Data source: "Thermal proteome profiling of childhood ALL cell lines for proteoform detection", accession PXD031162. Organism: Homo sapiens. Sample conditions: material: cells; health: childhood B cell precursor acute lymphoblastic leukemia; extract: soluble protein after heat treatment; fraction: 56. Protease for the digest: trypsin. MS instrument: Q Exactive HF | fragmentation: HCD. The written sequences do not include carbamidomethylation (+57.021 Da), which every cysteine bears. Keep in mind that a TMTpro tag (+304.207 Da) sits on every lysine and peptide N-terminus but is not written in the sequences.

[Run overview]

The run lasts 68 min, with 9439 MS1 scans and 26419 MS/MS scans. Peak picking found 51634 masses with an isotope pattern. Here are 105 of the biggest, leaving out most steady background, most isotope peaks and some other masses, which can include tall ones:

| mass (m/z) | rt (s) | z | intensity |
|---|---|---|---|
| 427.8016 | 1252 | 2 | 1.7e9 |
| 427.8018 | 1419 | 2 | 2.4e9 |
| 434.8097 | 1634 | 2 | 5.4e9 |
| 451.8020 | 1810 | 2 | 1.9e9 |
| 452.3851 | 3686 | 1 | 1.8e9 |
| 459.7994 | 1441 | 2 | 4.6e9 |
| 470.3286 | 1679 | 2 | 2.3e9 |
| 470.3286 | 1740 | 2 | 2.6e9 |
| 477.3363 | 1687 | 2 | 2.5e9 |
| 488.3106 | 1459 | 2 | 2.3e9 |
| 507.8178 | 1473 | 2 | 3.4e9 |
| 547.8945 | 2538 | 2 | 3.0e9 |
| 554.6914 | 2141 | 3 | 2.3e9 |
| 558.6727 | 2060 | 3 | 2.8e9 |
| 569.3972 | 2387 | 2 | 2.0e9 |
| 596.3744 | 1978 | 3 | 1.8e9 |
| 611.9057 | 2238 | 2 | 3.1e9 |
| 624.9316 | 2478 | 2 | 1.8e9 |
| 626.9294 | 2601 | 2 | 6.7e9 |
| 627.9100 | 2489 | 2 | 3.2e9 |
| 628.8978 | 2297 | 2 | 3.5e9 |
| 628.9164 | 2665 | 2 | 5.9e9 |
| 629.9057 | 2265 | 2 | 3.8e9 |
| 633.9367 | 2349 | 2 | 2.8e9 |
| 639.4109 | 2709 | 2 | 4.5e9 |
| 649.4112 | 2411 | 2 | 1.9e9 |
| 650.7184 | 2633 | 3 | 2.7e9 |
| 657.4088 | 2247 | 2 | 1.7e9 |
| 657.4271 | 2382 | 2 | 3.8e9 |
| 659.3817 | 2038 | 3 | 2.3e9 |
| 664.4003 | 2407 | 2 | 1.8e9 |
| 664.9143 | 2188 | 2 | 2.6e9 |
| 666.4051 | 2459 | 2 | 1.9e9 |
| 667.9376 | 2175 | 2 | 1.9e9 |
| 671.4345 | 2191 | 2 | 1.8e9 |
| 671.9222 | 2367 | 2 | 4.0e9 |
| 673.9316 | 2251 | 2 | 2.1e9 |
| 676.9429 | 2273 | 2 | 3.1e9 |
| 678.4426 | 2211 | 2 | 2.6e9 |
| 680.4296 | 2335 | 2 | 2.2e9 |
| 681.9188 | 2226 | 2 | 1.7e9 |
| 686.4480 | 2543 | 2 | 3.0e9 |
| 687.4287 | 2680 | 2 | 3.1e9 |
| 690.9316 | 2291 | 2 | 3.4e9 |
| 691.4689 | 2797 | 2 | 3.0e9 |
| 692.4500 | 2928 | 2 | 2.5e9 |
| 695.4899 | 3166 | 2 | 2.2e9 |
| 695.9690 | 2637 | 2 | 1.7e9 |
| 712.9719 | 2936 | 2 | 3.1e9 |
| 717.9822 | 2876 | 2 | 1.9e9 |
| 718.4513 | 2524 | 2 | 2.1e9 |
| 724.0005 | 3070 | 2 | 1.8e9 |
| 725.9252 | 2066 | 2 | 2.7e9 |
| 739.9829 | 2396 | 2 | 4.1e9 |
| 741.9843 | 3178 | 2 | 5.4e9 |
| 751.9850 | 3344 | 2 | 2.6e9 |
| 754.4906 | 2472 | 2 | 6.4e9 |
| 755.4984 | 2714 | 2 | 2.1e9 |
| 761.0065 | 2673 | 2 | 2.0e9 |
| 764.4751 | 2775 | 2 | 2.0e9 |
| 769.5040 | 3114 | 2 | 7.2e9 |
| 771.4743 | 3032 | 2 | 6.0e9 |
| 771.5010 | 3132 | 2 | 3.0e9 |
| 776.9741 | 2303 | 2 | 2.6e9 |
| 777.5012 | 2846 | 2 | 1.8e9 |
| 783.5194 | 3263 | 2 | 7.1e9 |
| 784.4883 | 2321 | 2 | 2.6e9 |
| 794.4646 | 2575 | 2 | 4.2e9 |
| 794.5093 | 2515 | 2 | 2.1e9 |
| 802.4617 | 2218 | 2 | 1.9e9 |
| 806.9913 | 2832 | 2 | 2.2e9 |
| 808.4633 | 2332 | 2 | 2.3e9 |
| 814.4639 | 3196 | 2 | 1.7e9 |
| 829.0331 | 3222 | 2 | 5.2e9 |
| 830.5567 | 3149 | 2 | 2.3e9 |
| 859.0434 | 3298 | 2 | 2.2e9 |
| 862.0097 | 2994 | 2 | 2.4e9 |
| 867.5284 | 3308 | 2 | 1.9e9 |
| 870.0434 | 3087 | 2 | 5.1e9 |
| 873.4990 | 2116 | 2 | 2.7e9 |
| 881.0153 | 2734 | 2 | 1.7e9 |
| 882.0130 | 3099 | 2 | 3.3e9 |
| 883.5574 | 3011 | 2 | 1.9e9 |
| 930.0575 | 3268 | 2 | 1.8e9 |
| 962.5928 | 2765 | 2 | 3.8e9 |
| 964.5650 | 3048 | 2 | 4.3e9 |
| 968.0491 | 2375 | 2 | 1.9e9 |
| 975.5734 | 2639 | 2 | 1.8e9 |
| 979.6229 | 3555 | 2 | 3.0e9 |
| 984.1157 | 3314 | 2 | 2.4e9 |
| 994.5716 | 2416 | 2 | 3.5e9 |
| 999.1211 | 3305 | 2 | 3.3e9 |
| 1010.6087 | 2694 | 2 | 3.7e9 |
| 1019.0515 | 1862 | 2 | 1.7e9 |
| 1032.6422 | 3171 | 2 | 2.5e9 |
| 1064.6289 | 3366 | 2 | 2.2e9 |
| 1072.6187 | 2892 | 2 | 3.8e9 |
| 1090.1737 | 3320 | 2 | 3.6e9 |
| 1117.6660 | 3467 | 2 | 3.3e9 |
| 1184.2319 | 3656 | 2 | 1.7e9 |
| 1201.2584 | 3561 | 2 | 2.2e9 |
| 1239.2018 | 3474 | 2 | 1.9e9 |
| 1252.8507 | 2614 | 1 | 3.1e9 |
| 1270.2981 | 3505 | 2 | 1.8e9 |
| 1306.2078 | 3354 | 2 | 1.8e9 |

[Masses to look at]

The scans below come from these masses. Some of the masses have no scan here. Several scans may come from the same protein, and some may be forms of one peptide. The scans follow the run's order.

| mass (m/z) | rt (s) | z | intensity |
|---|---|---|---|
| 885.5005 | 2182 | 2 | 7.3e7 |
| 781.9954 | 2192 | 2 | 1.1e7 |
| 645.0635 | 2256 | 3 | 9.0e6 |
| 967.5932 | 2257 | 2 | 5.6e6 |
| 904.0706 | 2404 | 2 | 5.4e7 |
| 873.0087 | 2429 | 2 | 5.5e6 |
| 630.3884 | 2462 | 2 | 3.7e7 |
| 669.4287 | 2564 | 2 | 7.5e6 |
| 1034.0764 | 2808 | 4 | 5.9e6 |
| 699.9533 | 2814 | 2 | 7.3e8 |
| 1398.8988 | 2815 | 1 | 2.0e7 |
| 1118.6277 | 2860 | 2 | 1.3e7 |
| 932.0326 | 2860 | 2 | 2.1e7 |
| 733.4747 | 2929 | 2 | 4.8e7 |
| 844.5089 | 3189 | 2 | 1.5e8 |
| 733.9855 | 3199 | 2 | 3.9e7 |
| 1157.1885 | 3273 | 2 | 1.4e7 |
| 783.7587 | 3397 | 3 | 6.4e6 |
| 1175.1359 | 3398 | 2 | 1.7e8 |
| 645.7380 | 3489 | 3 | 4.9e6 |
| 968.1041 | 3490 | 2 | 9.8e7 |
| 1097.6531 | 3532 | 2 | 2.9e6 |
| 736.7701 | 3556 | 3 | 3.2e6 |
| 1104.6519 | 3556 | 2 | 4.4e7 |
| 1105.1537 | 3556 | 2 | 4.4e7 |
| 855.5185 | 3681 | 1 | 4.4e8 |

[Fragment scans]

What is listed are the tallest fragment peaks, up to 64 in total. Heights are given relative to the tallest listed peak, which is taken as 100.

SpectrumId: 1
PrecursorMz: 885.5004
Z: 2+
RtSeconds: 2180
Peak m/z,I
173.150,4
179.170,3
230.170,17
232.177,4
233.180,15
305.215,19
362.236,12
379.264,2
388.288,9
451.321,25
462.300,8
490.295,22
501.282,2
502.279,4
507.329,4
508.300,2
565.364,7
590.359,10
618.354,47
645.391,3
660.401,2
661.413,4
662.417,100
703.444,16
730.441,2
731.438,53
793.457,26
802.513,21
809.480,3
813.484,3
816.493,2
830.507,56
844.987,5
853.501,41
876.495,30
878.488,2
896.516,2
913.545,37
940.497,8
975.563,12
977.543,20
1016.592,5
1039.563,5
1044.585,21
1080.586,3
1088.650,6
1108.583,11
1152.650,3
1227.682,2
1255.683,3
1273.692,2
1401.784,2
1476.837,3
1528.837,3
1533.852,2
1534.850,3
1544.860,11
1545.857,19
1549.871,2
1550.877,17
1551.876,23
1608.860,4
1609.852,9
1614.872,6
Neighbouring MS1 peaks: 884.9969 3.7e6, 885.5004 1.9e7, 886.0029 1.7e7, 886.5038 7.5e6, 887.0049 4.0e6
Fragment ions:
451.321  y1 +K
565.364  y2 +N
662.417  y3 +P
793.457  y4 +M
940.497  y5 +M(+15.99)
1039.563  y6 +V
1152.650  y7 +L
362.236  b1 +G
490.295  b2 +Q
618.354  b3 +Q
731.438  b4 +L
830.507  b5 +V
977.543  b6 +M(+15.99)
1108.583  b7 +M
645.391  y3-NH3
975.563  y6-CH4SO
1088.650  y7-CH4SO
813.484  b5-NH3
913.545  b6-CH4SO
1044.585  b7-CH4SO
1255.683  b9-CH4SO
462.300  a2
590.359  a3
703.444  a4
802.513  a5
1080.586  a7
853.501  precursor-CH4SO 2+
876.495  precursor-H2O 2+
305.215  cleaved tag
Best hit: GQQLVM(+15.99)MPNK
Probability: 99%
Alternatives: none
Protein: Eukaryotic peptide chain release factor GTP-binding subunit ERF3B (GSPT2, Q8IYD1) (or a close relative)

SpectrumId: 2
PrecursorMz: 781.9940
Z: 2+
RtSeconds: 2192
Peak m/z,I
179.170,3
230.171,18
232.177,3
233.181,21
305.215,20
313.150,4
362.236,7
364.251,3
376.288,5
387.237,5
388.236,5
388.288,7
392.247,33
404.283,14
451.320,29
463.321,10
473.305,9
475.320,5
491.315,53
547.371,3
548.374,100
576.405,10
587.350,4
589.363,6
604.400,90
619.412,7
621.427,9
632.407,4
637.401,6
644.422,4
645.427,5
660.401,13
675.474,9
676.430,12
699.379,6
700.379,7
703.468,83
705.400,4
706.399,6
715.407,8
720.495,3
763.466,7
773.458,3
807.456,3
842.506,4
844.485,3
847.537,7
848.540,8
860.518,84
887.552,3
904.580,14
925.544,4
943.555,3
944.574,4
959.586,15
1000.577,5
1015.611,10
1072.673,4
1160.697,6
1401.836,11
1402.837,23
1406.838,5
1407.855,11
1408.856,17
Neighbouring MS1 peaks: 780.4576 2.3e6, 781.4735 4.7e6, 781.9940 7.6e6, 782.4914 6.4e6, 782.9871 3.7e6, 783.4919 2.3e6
Fragment ions:
451.320  y1 +K
548.374  y2 +P
619.412  y3 +A
676.430  y4 +G
763.466  y5 +S
860.518  y6 +P
959.586  y7 +V
1072.673  y8 +I
392.247  b1 +S
491.315  b2 +V
604.400  b3 +I
703.468  b4 +V
887.552  b6 +PS
944.574  b7 +G
1015.611  b8 +A
842.506  y6-H2O
473.305  b2-H2O
364.251  a1
463.321  a2
576.405  a3
675.474  a4
313.150  internal PSGA
305.215  cleaved tag
Best hit: SVIVPSGAPK
Probability: 99%
Alternatives: none
Protein: Eukaryotic peptide chain release factor GTP-binding subunit ERF3B (GSPT2, Q8IYD1)

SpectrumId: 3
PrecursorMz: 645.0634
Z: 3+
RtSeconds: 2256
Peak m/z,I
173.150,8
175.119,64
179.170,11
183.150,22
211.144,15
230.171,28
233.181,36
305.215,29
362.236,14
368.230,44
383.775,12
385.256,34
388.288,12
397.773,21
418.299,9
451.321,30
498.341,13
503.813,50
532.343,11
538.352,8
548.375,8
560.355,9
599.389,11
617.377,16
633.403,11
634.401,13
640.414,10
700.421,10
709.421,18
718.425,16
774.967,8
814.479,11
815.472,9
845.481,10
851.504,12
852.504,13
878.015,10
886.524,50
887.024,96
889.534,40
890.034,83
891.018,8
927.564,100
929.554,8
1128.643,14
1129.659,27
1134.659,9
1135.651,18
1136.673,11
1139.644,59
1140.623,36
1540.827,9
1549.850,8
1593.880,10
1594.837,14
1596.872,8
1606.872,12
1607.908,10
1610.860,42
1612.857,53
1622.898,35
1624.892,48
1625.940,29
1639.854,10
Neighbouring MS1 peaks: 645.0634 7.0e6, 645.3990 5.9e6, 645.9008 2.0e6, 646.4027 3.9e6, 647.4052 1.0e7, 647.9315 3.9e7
Fragment ions:
175.119  y1 +R
385.256  y3 +PI
498.341  y4 +L
599.389  y5 +T
814.479  y7 +NT
927.564  y8 +L
1139.644  y10 +PD
362.236  b1 +G
397.773  b2 2+ +K
503.813  b4 2+ +PD
560.355  b5 2+ +L
617.377  b6 2+ +N
718.425  b8 2+ +TT
774.967  b9 2+ +L
368.230  y3-NH3
709.421  b8-H2O 2+
305.215  cleaved tag
Best hit: GKPDLNTTLPIR
Probability: 99%
Alternatives: none
Protein: Methyl-CpG-binding domain protein 2 (MBD2, Q9UBB5)

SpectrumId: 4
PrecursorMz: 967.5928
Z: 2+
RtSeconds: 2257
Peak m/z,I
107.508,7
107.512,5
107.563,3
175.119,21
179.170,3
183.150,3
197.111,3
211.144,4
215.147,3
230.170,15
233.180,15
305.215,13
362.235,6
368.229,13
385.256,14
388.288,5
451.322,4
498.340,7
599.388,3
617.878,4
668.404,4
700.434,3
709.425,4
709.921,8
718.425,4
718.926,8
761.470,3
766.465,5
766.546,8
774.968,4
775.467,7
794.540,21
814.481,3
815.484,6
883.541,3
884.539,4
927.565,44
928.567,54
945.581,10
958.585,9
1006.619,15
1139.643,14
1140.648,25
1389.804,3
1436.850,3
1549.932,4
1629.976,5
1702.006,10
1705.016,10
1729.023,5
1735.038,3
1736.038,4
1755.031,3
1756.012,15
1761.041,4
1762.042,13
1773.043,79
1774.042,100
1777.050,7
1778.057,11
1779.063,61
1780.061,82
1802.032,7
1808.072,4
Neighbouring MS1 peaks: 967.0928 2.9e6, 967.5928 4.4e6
Fragment ions:
175.119  y1 +R
385.256  y3 +PI
498.340  y4 +L
599.388  y5 +T
700.434  y6 +T
814.481  y7 +N
927.565  y8 +L
1139.643  y10 +PD
362.235  b1 +G
794.540  b2 +K
1006.619  b4 +PD
718.425  b8 2+
774.968  b9 2+ +L
368.229  y3-NH3
709.425  b8-H2O 2+
766.546  a2
958.585  precursor-NH3 2+
305.215  cleaved tag
709.921  b8-H2O 2+ 13C
718.926  b8 2+ 13C
775.467  b9 2+ 13C
815.484  y7 13C
928.567  y8 13C
1140.648  y10 13C
Best hit: GKPDLNTTLPIR picked at isotope +1
Probability: 99%
Alternatives: none
Protein: Methyl-CpG-binding domain protein 2 (MBD2, Q9UBB5)

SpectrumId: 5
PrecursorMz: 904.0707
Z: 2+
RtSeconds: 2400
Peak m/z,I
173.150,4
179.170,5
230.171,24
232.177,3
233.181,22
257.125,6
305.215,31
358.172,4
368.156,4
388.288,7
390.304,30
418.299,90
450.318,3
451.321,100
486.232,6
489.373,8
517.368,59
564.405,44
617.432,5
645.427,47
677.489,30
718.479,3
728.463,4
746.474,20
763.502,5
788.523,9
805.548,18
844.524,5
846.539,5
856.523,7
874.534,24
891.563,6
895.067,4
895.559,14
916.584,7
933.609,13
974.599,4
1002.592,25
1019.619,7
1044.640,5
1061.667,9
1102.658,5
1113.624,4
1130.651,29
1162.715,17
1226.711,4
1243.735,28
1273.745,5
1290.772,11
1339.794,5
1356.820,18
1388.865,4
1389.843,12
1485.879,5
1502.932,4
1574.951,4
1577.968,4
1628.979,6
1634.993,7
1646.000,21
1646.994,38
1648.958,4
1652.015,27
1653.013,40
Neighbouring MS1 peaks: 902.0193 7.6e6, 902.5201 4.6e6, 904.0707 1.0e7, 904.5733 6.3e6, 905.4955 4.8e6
Fragment ions:
451.321  y1 +K
564.405  y2 +I
677.489  y3 +L
805.548  y4 +Q
933.609  y5 +Q
1061.667  y6 +Q
1162.715  y7 +T
1290.772  y8 +Q
1389.843  y9 +V
418.299  b1 +L
517.368  b2 +V
645.427  b3 +Q
746.474  b4 +T
874.534  b5 +Q
1002.592  b6 +Q
1130.651  b7 +Q
1243.735  b8 +L
1356.820  b9 +I
788.523  y4-NH3
916.584  y5-NH3
1044.640  y6-NH3
1273.745  y8-NH3
728.463  b4-H2O
856.523  b5-H2O
1113.624  b7-NH3
1226.711  b8-NH3
1339.794  b9-NH3
390.304  a1
489.373  a2
617.432  a3
718.479  a4
846.539  a5
974.599  a6
1102.658  a7
895.067  precursor-H2O 2+
895.559  precursor-NH3 2+
257.125  internal QQ
358.172  internal QTQ
486.232  internal QTQQ
305.215  cleaved tag
Best hit: LVQTQQQLIK
Probability: 99%
Alternatives: none
Protein: Sorting nexin-2 (SNX2, O60749)

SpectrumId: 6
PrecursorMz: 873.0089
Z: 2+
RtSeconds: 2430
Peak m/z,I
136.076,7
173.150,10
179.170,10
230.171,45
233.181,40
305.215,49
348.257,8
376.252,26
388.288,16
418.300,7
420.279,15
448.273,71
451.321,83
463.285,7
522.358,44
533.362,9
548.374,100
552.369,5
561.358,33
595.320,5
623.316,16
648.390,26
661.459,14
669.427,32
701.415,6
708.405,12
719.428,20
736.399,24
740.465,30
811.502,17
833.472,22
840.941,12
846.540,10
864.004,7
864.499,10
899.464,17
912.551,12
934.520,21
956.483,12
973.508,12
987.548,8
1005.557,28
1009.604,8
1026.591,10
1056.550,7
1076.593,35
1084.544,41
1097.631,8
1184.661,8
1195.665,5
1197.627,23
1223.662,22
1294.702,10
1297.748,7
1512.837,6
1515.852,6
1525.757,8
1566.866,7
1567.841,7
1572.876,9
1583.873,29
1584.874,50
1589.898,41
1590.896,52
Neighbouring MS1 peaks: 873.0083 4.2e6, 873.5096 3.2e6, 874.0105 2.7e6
Fragment ions:
451.321  y1 +K
522.358  y2 +A
669.427  y3 +F
740.465  y4 +A
811.502  y5 +A
912.551  y6 +T
1026.591  y7 +N
1097.631  y8 +A
1184.661  y9 +S
1297.748  y10 +L
448.273  b1 +E(+14.02)
561.358  b2 +L
648.390  b3 +S
719.428  b4 +A
833.472  b5 +N
934.520  b6 +T
1005.557  b7 +A
1076.593  b8 +A
1223.662  b9 +F
1294.702  b10 +A
701.415  b4-H2O
987.548  b7-H2O
420.279  a1
533.362  a2
1195.665  a9
864.004  precursor-H2O 2+
864.499  precursor-NH3 2+
305.215  cleaved tag
Best hit: E(+14.02)LSANTAAFAK
Probability: 90%
Alternatives: none
Protein: Sorting nexin-2 (SNX2, O60749)

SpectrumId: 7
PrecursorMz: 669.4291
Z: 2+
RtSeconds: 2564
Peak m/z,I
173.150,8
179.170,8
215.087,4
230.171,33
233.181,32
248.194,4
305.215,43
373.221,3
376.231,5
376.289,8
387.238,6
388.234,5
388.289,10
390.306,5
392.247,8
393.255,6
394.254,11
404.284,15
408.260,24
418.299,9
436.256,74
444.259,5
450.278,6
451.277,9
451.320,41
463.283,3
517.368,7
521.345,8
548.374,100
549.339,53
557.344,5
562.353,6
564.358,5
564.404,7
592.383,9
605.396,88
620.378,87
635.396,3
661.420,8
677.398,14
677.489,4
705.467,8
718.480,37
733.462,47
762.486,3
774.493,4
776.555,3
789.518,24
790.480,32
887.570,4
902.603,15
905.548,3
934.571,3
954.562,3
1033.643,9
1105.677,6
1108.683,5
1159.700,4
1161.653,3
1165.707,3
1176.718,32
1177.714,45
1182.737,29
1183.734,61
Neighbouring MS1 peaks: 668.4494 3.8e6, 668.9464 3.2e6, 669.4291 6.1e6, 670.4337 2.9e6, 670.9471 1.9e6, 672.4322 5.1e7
Fragment ions:
451.320  y1 +K
548.374  y2 +P
605.396  y3 +G
718.480  y4 +L
789.518  y5 +A
902.603  y6 +L
436.256  b1 +M
549.339  b2 +L
620.378  b3 +A
733.462  b4 +L
790.480  b5 +G
408.260  a1
521.345  a2
592.383  a3
705.467  a4
762.486  a5
305.215  cleaved tag
Best hit: MLALGPK
Probability: 99%
Alternatives: none
Protein: Nondiscriminating glutamyl-tRNA synthetase EARS2, mitochondrial (EARS2, Q5JPH6)

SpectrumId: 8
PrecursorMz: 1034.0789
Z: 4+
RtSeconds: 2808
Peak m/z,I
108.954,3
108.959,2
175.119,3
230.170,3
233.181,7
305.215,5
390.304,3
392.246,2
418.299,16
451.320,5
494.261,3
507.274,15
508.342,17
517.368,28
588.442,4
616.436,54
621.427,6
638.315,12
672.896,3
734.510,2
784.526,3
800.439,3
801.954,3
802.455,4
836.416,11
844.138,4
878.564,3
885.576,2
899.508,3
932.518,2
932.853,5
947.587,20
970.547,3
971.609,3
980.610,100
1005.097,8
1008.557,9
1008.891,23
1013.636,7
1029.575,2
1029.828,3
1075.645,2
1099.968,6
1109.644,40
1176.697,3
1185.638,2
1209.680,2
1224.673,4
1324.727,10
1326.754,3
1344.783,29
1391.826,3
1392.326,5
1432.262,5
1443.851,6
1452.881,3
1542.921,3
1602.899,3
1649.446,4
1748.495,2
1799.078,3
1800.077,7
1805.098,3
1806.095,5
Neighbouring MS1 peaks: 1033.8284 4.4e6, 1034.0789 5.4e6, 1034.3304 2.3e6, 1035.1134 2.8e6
Fragment ions:
175.119  y1 +R
800.439  y8
899.508  y9 +V
1109.644  y11 +PL
1224.673  y12 +D
1602.899  y16
801.954  y16 2+
1391.826  y25 2+
392.246  b1 +S
507.274  b2 +D
638.315  b3 +M
836.416  b5 +PT
844.138  b20 3+
932.518  b23 3+ +PPA
1008.557  b25 3+ +ID
1029.575  precursor-NH3 4+
494.261  internal PPAID
305.215  cleaved tag
802.455  y16 2+ 13C
932.853  b23 3+ 13C
1008.891  b25 3+ 13C
1029.828  precursor-NH3 4+ 13C
1392.326  y25 2+ 13C
Best hit: SDMPTPGTSATPGLRPGLGKPPAIDPLVNQAAAGLR picked at isotope +1
Probability: 40%
Alternatives: another sequence or form - 60%
Protein: Transducin-like enhancer protein 1 (TLE1, Q04724), if the peptide is right

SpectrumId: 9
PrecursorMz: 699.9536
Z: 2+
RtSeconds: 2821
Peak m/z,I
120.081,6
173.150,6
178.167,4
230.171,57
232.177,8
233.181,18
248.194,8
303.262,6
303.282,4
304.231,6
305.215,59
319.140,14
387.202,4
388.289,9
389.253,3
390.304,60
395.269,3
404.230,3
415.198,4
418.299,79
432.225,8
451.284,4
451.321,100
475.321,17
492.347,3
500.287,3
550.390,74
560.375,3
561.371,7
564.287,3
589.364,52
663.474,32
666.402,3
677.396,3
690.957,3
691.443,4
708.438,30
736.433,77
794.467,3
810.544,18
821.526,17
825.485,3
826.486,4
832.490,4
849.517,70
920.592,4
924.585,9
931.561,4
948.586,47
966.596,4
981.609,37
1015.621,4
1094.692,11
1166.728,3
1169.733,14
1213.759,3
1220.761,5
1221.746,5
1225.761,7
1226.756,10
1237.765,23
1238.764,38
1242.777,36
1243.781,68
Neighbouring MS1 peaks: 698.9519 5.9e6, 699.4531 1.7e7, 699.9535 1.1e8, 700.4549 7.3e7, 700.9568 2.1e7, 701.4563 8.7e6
Fragment ions:
451.321  y1 +K
550.390  y2 +V
663.474  y3 +I
810.544  y4 +F
924.585  y5 +N
981.609  y6 +G
418.299  b1 +I
475.321  b2 +G
589.364  b3 +N
736.433  b4 +F
849.517  b5 +I
948.586  b6 +V
832.490  b5-NH3
931.561  b6-NH3
390.304  a1
561.371  a3
708.438  a4
821.526  a5
920.592  a6
691.443  precursor-NH3 2+
319.140  internal GNF
432.225  internal GNFI
120.081  imm. F
305.215  cleaved tag
Best hit: IGNFIVK
Probability: 99%
Alternatives: none
Protein: Sorbitol dehydrogenase (SORD, Q00796)

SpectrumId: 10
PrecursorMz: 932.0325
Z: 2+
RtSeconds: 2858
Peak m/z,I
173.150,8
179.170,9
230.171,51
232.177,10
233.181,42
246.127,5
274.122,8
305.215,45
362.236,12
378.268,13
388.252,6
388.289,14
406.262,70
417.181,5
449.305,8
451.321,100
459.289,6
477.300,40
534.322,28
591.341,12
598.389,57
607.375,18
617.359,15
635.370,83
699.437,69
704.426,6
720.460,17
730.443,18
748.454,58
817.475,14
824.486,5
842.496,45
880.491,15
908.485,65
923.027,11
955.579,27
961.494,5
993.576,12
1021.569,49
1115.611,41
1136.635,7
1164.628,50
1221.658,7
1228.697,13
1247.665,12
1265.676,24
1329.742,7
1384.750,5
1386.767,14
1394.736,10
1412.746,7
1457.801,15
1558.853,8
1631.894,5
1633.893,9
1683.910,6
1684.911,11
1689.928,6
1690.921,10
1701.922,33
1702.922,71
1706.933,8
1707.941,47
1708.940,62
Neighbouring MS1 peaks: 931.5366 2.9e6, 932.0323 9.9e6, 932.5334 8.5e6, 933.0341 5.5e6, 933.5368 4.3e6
Fragment ions:
451.321  y1 +K
598.389  y2 +F
699.437  y3 +T
842.496  y4 +E(+14.02)
955.579  y5 +L
1115.611  y6 +C
1228.697  y7 +I
1329.742  y8 +T
1386.767  y9 +G
1457.801  y10 +A
406.262  b1 +T
477.300  b2 +A
534.322  b3 +G
635.370  b4 +T
748.454  b5 +I
908.485  b6 +C
1021.569  b7 +L
1164.628  b8 +E(+14.02)
1265.676  b9 +T
1412.746  b10 +F
824.486  y4-H2O
459.289  b2-H2O
617.359  b4-H2O
730.443  b5-H2O
1247.665  b9-H2O
1394.736  b10-H2O
378.268  a1
449.305  a2
607.375  a4
720.460  a5
880.491  a6
993.576  a7
1136.635  a8
1384.750  a10
923.027  precursor-H2O 2+
246.127  internal IC-CO
274.122  internal IC
417.181  internal CLE(+14.02)
305.215  cleaved tag
Best hit: TAGTICLE(+14.02)TFK
Probability: 90%
Alternatives: none
Protein: Eukaryotic peptide chain release factor GTP-binding subunit ERF3B (GSPT2, Q8IYD1) (or a close relative)

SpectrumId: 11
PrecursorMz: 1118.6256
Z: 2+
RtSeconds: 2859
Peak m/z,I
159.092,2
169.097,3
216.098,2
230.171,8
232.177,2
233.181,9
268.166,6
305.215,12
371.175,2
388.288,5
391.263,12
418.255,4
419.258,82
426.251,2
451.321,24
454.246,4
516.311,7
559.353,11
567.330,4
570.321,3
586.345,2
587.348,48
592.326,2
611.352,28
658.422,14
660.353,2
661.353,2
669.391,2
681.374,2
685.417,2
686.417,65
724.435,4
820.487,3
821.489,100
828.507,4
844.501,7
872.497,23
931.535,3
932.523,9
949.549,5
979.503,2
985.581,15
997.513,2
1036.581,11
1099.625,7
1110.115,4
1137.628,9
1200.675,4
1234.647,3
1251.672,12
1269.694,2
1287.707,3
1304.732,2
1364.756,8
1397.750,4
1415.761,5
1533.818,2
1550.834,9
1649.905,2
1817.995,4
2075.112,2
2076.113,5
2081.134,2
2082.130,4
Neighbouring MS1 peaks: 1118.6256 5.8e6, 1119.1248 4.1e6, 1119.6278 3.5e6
Fragment ions:
451.321  y1 +K
611.352  y2 +C
724.435  y3 +L
821.489  y4 +P
949.549  y5 +Q
1036.581  y6 +S
1137.628  y7 +T
1251.672  y8 +N
1364.756  y9 +L
1550.834  y10 +W
1649.905  y11 +V
1817.995  y13 +PA
419.258  b1 +N
516.311  b2 +P
587.348  b3 +A
686.417  b4 +V
872.497  b5 +W
985.581  b6 +L
1099.625  b7 +N
1200.675  b8 +T
1287.707  b9 +S
1415.761  b10 +Q
932.523  y5-NH3
1234.647  y8-NH3
1533.818  y10-NH3
570.321  b3-NH3
669.391  b4-NH3
1269.694  b9-H2O
1397.750  b10-H2O
391.263  a1
559.353  a3
658.422  a4
844.501  a5
1110.115  precursor-NH3 2+
169.097  internal PA
216.098  internal NT
268.166  internal PAV
371.175  internal PLC
454.246  internal PAVW
567.330  internal PAVWL
681.374  internal PAVWLN
159.092  imm. W
305.215  cleaved tag
Best hit: NPAVWLNTSQPLCK
Probability: 99%
Alternatives: none
Protein: Methyl-CpG-binding domain protein 2 (MBD2, Q9UBB5)

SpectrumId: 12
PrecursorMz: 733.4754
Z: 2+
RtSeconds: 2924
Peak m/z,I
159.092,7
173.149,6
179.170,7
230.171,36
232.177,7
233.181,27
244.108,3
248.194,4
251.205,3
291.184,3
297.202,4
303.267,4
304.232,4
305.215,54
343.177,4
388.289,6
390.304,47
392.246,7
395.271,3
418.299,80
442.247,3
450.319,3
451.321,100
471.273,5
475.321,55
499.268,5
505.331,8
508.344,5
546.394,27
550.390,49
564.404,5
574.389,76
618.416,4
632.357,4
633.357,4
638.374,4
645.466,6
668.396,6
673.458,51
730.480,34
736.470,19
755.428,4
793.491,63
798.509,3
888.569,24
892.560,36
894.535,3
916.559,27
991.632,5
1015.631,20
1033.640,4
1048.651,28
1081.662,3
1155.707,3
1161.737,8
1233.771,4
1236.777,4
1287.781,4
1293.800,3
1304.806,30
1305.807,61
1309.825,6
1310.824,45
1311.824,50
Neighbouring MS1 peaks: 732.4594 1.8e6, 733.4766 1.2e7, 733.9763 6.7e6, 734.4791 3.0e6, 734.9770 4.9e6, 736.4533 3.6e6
Fragment ions:
451.321  y1 +K
550.390  y2 +V
736.470  y3 +W
793.491  y4 +G
892.560  y5 +V
991.632  y6 +V
1048.651  y7 +G
418.299  b1 +I
475.321  b2 +G
574.389  b3 +V
673.458  b4 +V
730.480  b5 +G
916.559  b6 +W
1015.631  b7 +V
390.304  a1
546.394  a3
645.466  a4
888.569  a6
244.108  internal GW
343.177  internal VGW
442.247  internal VVGW
159.092  imm. W
305.215  cleaved tag
Best hit: IGVVGWVK
Probability: 99%
Alternatives: none
Protein: Acylphosphatase-2 (ACYP2, P14621)

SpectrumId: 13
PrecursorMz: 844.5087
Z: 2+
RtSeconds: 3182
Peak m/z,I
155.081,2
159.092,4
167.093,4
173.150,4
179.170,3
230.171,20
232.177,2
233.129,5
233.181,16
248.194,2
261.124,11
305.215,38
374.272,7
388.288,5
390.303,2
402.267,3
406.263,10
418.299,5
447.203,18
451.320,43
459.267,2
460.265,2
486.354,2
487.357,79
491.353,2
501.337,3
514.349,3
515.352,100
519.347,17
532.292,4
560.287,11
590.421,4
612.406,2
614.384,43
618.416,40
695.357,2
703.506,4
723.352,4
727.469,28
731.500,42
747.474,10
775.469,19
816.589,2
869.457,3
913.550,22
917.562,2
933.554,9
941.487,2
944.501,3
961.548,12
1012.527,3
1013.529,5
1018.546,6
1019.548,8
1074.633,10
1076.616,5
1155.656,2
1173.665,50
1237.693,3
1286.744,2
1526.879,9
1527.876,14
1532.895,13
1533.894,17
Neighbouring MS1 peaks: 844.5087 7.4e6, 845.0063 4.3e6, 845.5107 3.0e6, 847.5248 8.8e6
Fragment ions:
451.320  y1 +K
614.384  y2 +Y
727.469  y3 +L
913.550  y4 +W
1076.616  y5 +Y
1173.665  y6 +P
1286.744  y7 +I
402.267  b1 +P
515.352  b2 +I
612.406  b3 +P
775.469  b4 +Y
961.548  b5 +W
1074.633  b6 +L
1237.693  b7 +Y
374.272  a1
487.357  a2
747.474  a4
933.554  a5
233.129  internal PY-CO
261.124  internal PY
447.203  internal PYW
560.287  internal IPYW
723.352  internal PYWLY
159.092  imm. W
305.215  cleaved tag
Best hit: PIPYWLYK
Probability: 99%
Alternatives: none
Protein: Splicing factor 3A subunit 3 (SF3A3, Q12874)

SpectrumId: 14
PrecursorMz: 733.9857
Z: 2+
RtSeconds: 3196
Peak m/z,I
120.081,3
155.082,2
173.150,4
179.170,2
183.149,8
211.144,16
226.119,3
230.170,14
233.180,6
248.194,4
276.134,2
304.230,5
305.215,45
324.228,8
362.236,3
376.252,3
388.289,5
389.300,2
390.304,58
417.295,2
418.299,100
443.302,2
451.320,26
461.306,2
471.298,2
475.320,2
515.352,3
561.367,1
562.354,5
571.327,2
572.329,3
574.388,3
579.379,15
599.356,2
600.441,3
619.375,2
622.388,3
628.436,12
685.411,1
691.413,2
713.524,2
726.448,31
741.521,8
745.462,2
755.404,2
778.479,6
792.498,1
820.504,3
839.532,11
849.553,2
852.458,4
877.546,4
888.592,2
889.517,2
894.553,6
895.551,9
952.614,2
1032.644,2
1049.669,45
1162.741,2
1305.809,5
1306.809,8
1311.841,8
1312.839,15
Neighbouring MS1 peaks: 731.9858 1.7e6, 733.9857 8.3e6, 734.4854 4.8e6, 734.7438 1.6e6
Fragment ions:
451.320  y1 +K
579.379  y2 +Q
726.448  y3 +F
839.532  y4 +I
952.614  y5 +L
1049.669  y6 +P
418.299  b1 +I
515.352  b2 +P
628.436  b3 +L
741.521  b4 +I
888.592  b5 +F
561.367  y2-H2O
562.354  y2-NH3
1032.644  y6-NH3
390.304  a1
600.441  a3
713.524  a4
183.149  internal PL-CO
211.144  internal PL
276.134  internal FQ
324.228  internal PLI
471.298  internal PLIF
599.356  internal PLIFQ
120.081  imm. F
305.215  cleaved tag
Best hit: IPLIFQK
Probability: 99%
Alternatives: none
Protein: Rho GTPase-activating protein 18 (ARHGAP18, Q8N392)

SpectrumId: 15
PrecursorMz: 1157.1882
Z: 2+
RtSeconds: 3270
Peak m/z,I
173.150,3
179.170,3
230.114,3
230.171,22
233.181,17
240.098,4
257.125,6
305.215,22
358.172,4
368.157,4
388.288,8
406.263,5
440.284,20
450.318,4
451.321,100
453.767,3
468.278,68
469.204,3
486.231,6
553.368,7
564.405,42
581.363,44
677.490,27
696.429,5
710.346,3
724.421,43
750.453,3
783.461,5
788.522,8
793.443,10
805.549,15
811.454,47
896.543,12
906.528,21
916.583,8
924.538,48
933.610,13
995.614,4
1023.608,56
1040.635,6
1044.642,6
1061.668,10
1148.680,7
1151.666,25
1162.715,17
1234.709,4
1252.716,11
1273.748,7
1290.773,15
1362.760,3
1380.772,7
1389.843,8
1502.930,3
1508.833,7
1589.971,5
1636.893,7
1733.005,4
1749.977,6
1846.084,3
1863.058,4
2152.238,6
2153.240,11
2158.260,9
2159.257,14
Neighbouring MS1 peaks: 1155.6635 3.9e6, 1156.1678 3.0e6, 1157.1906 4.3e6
Compared with scan 5, the neutral mass is about 506.23 Da heavier. Recurring here: that scan's y2, y3, y4, y5, y6, y7, y8 and y9. Moved by the same mass: that scan's b1 to 924.538 (b5 here), b2 to 1023.608 (b6 here), b3 to 1151.666 (b7 here), b4 to 1252.716 (b8 here), b5 to 1380.772 (b9 here).
Fragment ions:
451.321  y1 +K
564.405  y2 +I
677.490  y3 +L
805.549  y4 +Q
933.610  y5 +Q
1061.668  y6 +Q
1162.715  y7 +T
1290.773  y8 +Q
1389.843  y9 +V
1502.930  y10 +L
1589.971  y11 +S
1733.005  y12 +E(+14.02)
468.278  b1 +Y
581.363  b2 +L
724.421  b3 +E(+14.02)
811.454  b4 +S
924.538  b5 +L
1023.608  b6 +V
1151.666  b7 +Q
1252.716  b8 +T
1380.772  b9 +Q
1508.833  b10 +Q
1636.893  b11 +Q
1749.977  b12 +L
1863.058  b13 +I
788.522  y4-NH3
916.583  y5-NH3
1044.642  y6-NH3
1273.748  y8-NH3
793.443  b4-H2O
906.528  b5-H2O
1234.709  b8-H2O
1362.760  b9-H2O
440.284  a1
553.368  a2
696.429  a3
783.461  a4
896.543  a5
995.614  a6
1148.680  precursor-NH3 2+
230.114  internal QT
257.125  internal QQ
358.172  internal QTQ
486.231  internal QTQQ
305.215  cleaved tag
Best hit: YLE(+14.02)SLVQTQQQLIK
Probability: 90%
Alternatives: none
Protein: Sorting nexin-2 (SNX2, O60749)

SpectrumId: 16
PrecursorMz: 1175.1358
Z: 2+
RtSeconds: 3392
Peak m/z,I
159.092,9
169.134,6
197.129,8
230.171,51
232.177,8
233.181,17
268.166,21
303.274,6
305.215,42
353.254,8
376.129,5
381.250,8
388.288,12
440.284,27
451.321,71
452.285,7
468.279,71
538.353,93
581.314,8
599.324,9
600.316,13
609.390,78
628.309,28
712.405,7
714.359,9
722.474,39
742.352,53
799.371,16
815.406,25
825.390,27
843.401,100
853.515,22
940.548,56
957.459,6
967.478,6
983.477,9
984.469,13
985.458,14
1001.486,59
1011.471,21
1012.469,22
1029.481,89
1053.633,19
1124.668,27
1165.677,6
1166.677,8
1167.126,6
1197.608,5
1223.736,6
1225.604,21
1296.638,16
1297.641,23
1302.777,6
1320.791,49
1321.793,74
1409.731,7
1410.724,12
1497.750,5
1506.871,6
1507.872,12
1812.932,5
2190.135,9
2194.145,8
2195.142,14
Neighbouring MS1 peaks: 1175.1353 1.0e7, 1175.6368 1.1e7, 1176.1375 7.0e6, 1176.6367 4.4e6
Fragment ions:
451.321  y1 +K
538.353  y2 +S
609.390  y3 +A
722.474  y4 +L
853.515  y5 +M
940.548  y6 +S
1053.633  y7 +I
1124.668  y8 +A
1223.736  y9 +V
1320.791  y10 +P
1506.871  y11 +W
468.279  b1 +Y
628.309  b2 +C
742.352  b3 +N
843.401  b4 +T
1029.481  b5 +W
1225.604  b7 +PV
1296.638  b8 +A
1409.731  b9 +I
1302.777  y10-H2O
825.390  b4-H2O
1011.471  b5-H2O
440.284  a1
600.316  a2
714.359  a3
815.406  a4
1001.486  a5
1197.608  a7
169.134  internal PV-CO
197.129  internal PV
268.166  internal PVA
376.129  internal CNT
381.250  internal PVAI
599.324  internal PVAISM
159.092  imm. W
305.215  cleaved tag
1012.469  b5-H2O 13C
1297.641  b8 13C
1321.793  y10 13C
Best hit: YCNTWPVAISMLASK
Probability: 99%
Alternatives: none
Protein: Sorbitol dehydrogenase (SORD, Q00796)

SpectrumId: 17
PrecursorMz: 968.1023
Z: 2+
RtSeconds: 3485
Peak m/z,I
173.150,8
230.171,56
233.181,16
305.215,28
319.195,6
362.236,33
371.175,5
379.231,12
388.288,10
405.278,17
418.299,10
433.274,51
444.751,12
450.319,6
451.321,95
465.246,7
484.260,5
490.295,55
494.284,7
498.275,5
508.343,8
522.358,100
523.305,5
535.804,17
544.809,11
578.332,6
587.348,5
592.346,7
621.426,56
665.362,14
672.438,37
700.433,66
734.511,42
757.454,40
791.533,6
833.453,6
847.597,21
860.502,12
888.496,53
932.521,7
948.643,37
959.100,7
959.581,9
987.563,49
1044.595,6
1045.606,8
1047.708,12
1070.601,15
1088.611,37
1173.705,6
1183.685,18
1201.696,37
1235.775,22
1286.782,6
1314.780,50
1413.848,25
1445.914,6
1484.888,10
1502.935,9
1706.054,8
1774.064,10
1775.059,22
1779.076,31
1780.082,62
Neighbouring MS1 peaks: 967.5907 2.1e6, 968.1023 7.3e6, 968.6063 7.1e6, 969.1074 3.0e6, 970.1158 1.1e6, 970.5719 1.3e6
Fragment ions:
451.321  y1 +K
522.358  y2 +A
621.426  y3 +V
734.511  y4 +L
847.597  y5 +L
948.643  y6 +T
1047.708  y7 +V
1235.775  y9 +GM
1445.914  y11 +PI
1502.935  y12 +G
362.236  b1 +G
433.274  b2 +A
490.295  b3 +G
587.348  b4 +P
700.433  b5 +I
757.454  b6 +G
888.496  b7 +M
987.563  b8 +V
1088.611  b9 +T
1201.696  b10 +L
1314.780  b11 +L
1413.848  b12 +V
1484.888  b13 +A
1070.601  b9-H2O
1183.685  b10-H2O
405.278  a2
672.438  a5
860.502  a7
1173.705  a10
1286.782  a11
959.100  precursor-H2O 2+
959.581  precursor-NH3 2+
498.275  internal PIGMV
305.215  cleaved tag
Best hit: GAGPIGMVTLLVAK
Probability: 99%
Alternatives: none
Protein: Sorbitol dehydrogenase (SORD, Q00796)

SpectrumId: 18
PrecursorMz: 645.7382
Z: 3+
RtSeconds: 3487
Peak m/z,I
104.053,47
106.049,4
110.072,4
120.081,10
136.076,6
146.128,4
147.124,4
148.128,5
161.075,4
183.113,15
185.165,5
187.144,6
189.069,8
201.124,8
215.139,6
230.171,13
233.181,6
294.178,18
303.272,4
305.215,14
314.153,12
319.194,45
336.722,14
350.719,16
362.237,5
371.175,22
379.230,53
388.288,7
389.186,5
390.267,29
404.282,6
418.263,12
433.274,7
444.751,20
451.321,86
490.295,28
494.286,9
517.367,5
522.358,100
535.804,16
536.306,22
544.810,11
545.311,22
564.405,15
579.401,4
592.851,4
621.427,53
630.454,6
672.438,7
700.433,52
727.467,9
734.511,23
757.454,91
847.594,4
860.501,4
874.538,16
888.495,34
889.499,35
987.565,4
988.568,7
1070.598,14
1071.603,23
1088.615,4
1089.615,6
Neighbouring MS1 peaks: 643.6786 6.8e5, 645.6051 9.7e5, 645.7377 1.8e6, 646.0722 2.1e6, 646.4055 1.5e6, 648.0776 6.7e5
The same neutral mass as scan 17, in a different charge state and at about the same time. Shared peaks include that scan's b7, b8, b9, y1, y2, y3, y4 and y5.
Fragment ions:
451.321  y1 +K
522.358  y2 +A
621.427  y3 +V
734.511  y4 +L
847.594  y5 +L
362.237  b1 +G
433.274  b2 +A
490.295  b3 +G
700.433  b5 +PI
757.454  b6 +G
888.495  b7 +M
987.565  b8 +V
1088.615  b9 +T
1070.598  b9-H2O
672.438  a5
860.501  a7
161.075  internal GM-CO
183.113  internal VT-H2O
187.144  internal TL-CO
189.069  internal GM
201.124  internal VT
215.139  internal TL
389.186  internal GMVT
104.053  imm. M
305.215  cleaved tag
889.499  b7 13C
1089.615  b9 13C
Best hit: GAGPIGMVTLLVAK
Probability: 99%
Alternatives: none
Protein: Sorbitol dehydrogenase (SORD, Q00796)

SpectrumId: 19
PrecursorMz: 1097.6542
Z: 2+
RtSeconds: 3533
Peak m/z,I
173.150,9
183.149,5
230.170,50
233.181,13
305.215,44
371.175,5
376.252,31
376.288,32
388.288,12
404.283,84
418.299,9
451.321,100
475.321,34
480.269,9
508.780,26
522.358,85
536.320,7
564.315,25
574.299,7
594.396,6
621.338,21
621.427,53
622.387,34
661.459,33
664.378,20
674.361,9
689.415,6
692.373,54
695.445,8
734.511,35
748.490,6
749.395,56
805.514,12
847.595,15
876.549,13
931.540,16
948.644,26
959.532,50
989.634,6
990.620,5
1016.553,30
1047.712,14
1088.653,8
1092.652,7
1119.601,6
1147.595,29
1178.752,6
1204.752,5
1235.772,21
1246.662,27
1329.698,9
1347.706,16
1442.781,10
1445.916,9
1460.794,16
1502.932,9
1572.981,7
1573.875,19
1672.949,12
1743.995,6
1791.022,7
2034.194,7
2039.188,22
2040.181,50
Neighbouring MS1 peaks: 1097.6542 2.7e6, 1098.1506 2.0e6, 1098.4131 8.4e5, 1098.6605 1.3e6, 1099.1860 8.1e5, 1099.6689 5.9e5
Relative to scan 18, the neutral mass is about 259.10 Da heavier. Recurring here: that scan's y1, y2, y3, y4 and y5. Shifted by that mass: scan 18's b1 to 621.338 (b3 here), b2 to 692.373 (b4 here), b3 to 749.395 (b5 here), b5 to 959.532 (b7 here), b6 to 1016.553 (b8 here).
Fragment ions:
451.321  y1 +K
522.358  y2 +A
621.427  y3 +V
734.511  y4 +L
847.595  y5 +L
948.644  y6 +T
1047.712  y7 +V
1178.752  y8 +M
1235.772  y9 +G
1445.916  y11 +PI
1502.932  y12 +G
1791.022  y15 +CGA
404.283  b1 +V
564.315  b2 +C
621.338  b3 +G
692.373  b4 +A
749.395  b5 +G
959.532  b7 +PI
1016.553  b8 +G
1147.595  b9 +M
1246.662  b10 +V
1347.706  b11 +T
1460.794  b12 +L
1573.875  b13 +L
1672.949  b14 +V
1743.995  b15 +A
674.361  b4-H2O
1329.698  b11-H2O
1442.781  b12-H2O
376.288  a1
536.320  a2
664.378  a4
931.540  a7
1119.601  a9
1088.653  precursor-H2O 2+
305.215  cleaved tag
Best hit: VCGAGPIGMVTLLVAK
Probability: 99%
Alternatives: none
Protein: Sorbitol dehydrogenase (SORD, Q00796)

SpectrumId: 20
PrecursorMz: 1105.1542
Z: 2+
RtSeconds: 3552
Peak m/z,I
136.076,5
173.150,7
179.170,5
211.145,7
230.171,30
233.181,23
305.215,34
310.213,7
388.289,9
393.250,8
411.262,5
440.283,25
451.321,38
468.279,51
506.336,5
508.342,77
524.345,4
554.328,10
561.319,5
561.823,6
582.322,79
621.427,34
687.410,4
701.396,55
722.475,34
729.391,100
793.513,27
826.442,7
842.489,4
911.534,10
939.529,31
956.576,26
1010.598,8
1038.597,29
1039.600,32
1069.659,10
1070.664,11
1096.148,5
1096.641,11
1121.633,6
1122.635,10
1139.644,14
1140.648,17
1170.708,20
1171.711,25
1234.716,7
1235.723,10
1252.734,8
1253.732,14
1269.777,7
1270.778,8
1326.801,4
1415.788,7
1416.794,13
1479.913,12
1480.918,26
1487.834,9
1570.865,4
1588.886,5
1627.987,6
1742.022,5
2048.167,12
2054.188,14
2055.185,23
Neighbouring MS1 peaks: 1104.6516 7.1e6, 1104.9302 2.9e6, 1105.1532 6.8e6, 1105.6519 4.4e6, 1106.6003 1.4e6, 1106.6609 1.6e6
Fragment ions:
451.321  y1 +K
508.342  y2 +G
621.427  y3 +L
722.475  y4 +T
793.513  y5 +A
956.576  y6 +Y
1069.659  y7 +L
1170.708  y8 +T
1269.777  y9 +V
1479.913  y11 +PL
468.279  b1 +Y
582.322  b2 +N
729.391  b3 +F
826.442  b4 +P
939.529  b5 +L
1038.597  b6 +V
1139.644  b7 +T
1252.734  b8 +L
1415.788  b9 +Y
1121.633  b7-H2O
1234.716  b8-H2O
1570.865  b11-NH3
440.283  a1
554.328  a2
701.396  a3
911.534  a5
1010.598  a6
1096.148  precursor-NH3 2+
211.145  internal PL
310.213  internal PLV
411.262  internal PLVT
524.345  internal PLVTL
687.410  internal PLVTLY
136.076  imm. Y
305.215  cleaved tag
1039.600  b6 13C
1070.664  y7 13C
1096.641  precursor-NH3 2+ 13C
1122.635  b7-H2O 13C
1140.648  b7 13C
1171.711  y8 13C
1235.723  b8-H2O 13C
1253.732  b8 13C
1270.778  y9 13C
1416.794  b9 13C
1480.918  y11 13C
Best hit: YNFPLVTLYATLGK picked at isotope +1
Probability: 99%
Alternatives: none
Protein: Long-chain-fatty-acid--CoA ligase 4 (ACSL4, O60488)

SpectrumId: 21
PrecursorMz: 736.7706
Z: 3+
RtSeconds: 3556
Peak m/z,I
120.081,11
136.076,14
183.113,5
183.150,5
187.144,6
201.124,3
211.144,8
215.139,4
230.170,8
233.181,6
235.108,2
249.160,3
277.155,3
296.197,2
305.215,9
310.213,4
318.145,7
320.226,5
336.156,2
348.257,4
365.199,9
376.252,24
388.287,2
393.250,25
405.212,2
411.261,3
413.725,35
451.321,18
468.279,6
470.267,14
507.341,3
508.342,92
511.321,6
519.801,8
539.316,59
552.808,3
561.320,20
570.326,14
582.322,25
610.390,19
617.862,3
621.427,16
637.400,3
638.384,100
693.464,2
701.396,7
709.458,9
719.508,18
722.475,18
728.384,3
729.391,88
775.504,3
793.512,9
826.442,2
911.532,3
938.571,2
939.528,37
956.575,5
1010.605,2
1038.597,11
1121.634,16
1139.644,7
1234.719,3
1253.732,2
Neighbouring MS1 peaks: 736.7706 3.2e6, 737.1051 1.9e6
Fragment ions:
451.321  y1 +K
508.342  y2 +G
621.427  y3 +L
722.475  y4 +T
793.512  y5 +A
956.575  y6 +Y
468.279  b1 +Y
582.322  b2 +N
729.391  b3 +F
826.442  b4 +P
939.528  b5 +L
1038.597  b6 +V
1139.644  b7 +T
775.504  y5-H2O
938.571  y6-H2O
1121.634  b7-H2O
1234.719  b8-H2O
701.396  a3
911.532  a5
1010.605  a6
183.113  internal VT-H2O
183.150  internal PL-CO
187.144  internal TL-CO
201.124  internal VT
211.144  internal PL
215.139  internal TL
235.108  internal YA
249.160  internal LY-CO
277.155  internal LY
310.213  internal PLV
318.145  internal YAT-H2O
336.156  internal YAT
411.261  internal PLVT
120.081  imm. F
136.076  imm. Y
305.215  cleaved tag
Best hit: YNFPLVTLYATLGK
Probability: 99%
Alternatives: none
Protein: Long-chain-fatty-acid--CoA ligase 4 (ACSL4, O60488)

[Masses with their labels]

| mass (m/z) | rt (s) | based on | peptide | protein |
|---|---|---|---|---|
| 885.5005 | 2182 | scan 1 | GQQLVM(+15.99)MPNK | GSPT2 (or a close relative) |
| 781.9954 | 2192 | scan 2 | SVIVPSGAPK | GSPT2 |
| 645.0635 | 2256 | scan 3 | GKPDLNTTLPIR | MBD2 |
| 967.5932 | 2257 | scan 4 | GKPDLNTTLPIR picked at isotope +1 | MBD2 |
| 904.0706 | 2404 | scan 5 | LVQTQQQLIK | SNX2 |
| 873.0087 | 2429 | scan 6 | E(+14.02)LSANTAAFAK | SNX2 |
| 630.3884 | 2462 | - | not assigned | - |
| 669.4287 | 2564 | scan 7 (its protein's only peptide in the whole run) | MLALGPK | EARS2 (rests on one peptide) |
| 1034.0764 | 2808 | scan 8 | SDMPTPGTSATPGLRPGLGKPPAIDPLVNQAAAGLR picked at isotope +1 (only a guess) | TLE1, if the peptide is right |
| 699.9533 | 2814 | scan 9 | IGNFIVK | SORD |
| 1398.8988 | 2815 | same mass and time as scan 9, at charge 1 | IGNFIVK | SORD |
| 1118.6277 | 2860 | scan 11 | NPAVWLNTSQPLCK | MBD2 |
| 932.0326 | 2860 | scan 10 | TAGTICLE(+14.02)TFK | GSPT2 (or a close relative) |
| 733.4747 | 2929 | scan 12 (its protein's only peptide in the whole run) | IGVVGWVK | ACYP2 (rests on one peptide) |
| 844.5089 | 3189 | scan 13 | PIPYWLYK | SF3A3 |
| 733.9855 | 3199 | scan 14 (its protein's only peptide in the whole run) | IPLIFQK | ARHGAP18 (rests on one peptide) |
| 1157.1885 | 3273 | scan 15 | YLE(+14.02)SLVQTQQQLIK | SNX2 |
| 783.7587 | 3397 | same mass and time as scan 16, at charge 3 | YCNTWPVAISMLASK | SORD |
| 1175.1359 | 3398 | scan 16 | YCNTWPVAISMLASK | SORD |
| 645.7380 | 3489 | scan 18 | GAGPIGMVTLLVAK | SORD |
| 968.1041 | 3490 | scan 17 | GAGPIGMVTLLVAK | SORD |
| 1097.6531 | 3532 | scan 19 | VCGAGPIGMVTLLVAK | SORD |
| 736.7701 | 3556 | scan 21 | YNFPLVTLYATLGK | ACSL4 |
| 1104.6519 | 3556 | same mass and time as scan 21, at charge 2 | YNFPLVTLYATLGK | ACSL4 |
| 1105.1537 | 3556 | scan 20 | YNFPLVTLYATLGK picked at isotope +1 | ACSL4 |
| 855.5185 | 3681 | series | likely a PEG-type polymer or detergent, in a series 44.026 Da apart in neutral mass | - |

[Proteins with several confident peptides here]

- Scans 1, 2 and 10: 3 peptides of Eukaryotic peptide chain release factor GTP-binding subunit ERF3B (GSPT2, Q8IYD1). These scans cover residues 191-200, 458-467 and 588-598 of its 628 residues. 2 of the peptides could also come from a close relative.
- Scans 3, 4 and 11: 2 peptides of Methyl-CpG-binding domain protein 2 (MBD2, Q9UBB5). These scans cover residues 235-246 and 347-360 of its 411 residues.
- Scans 5, 6 and 15: 3 peptides of Sorting nexin-2 (SNX2, O60749). These scans cover residues 336-346 and 493-506 of its 519 residues.
- Scans 9, 16, 17, 18 and 19: 4 peptides of Sorbitol dehydrogenase (SORD, Q00796). These scans cover residues 57-63, 178-193 and 300-314 of its 357 residues.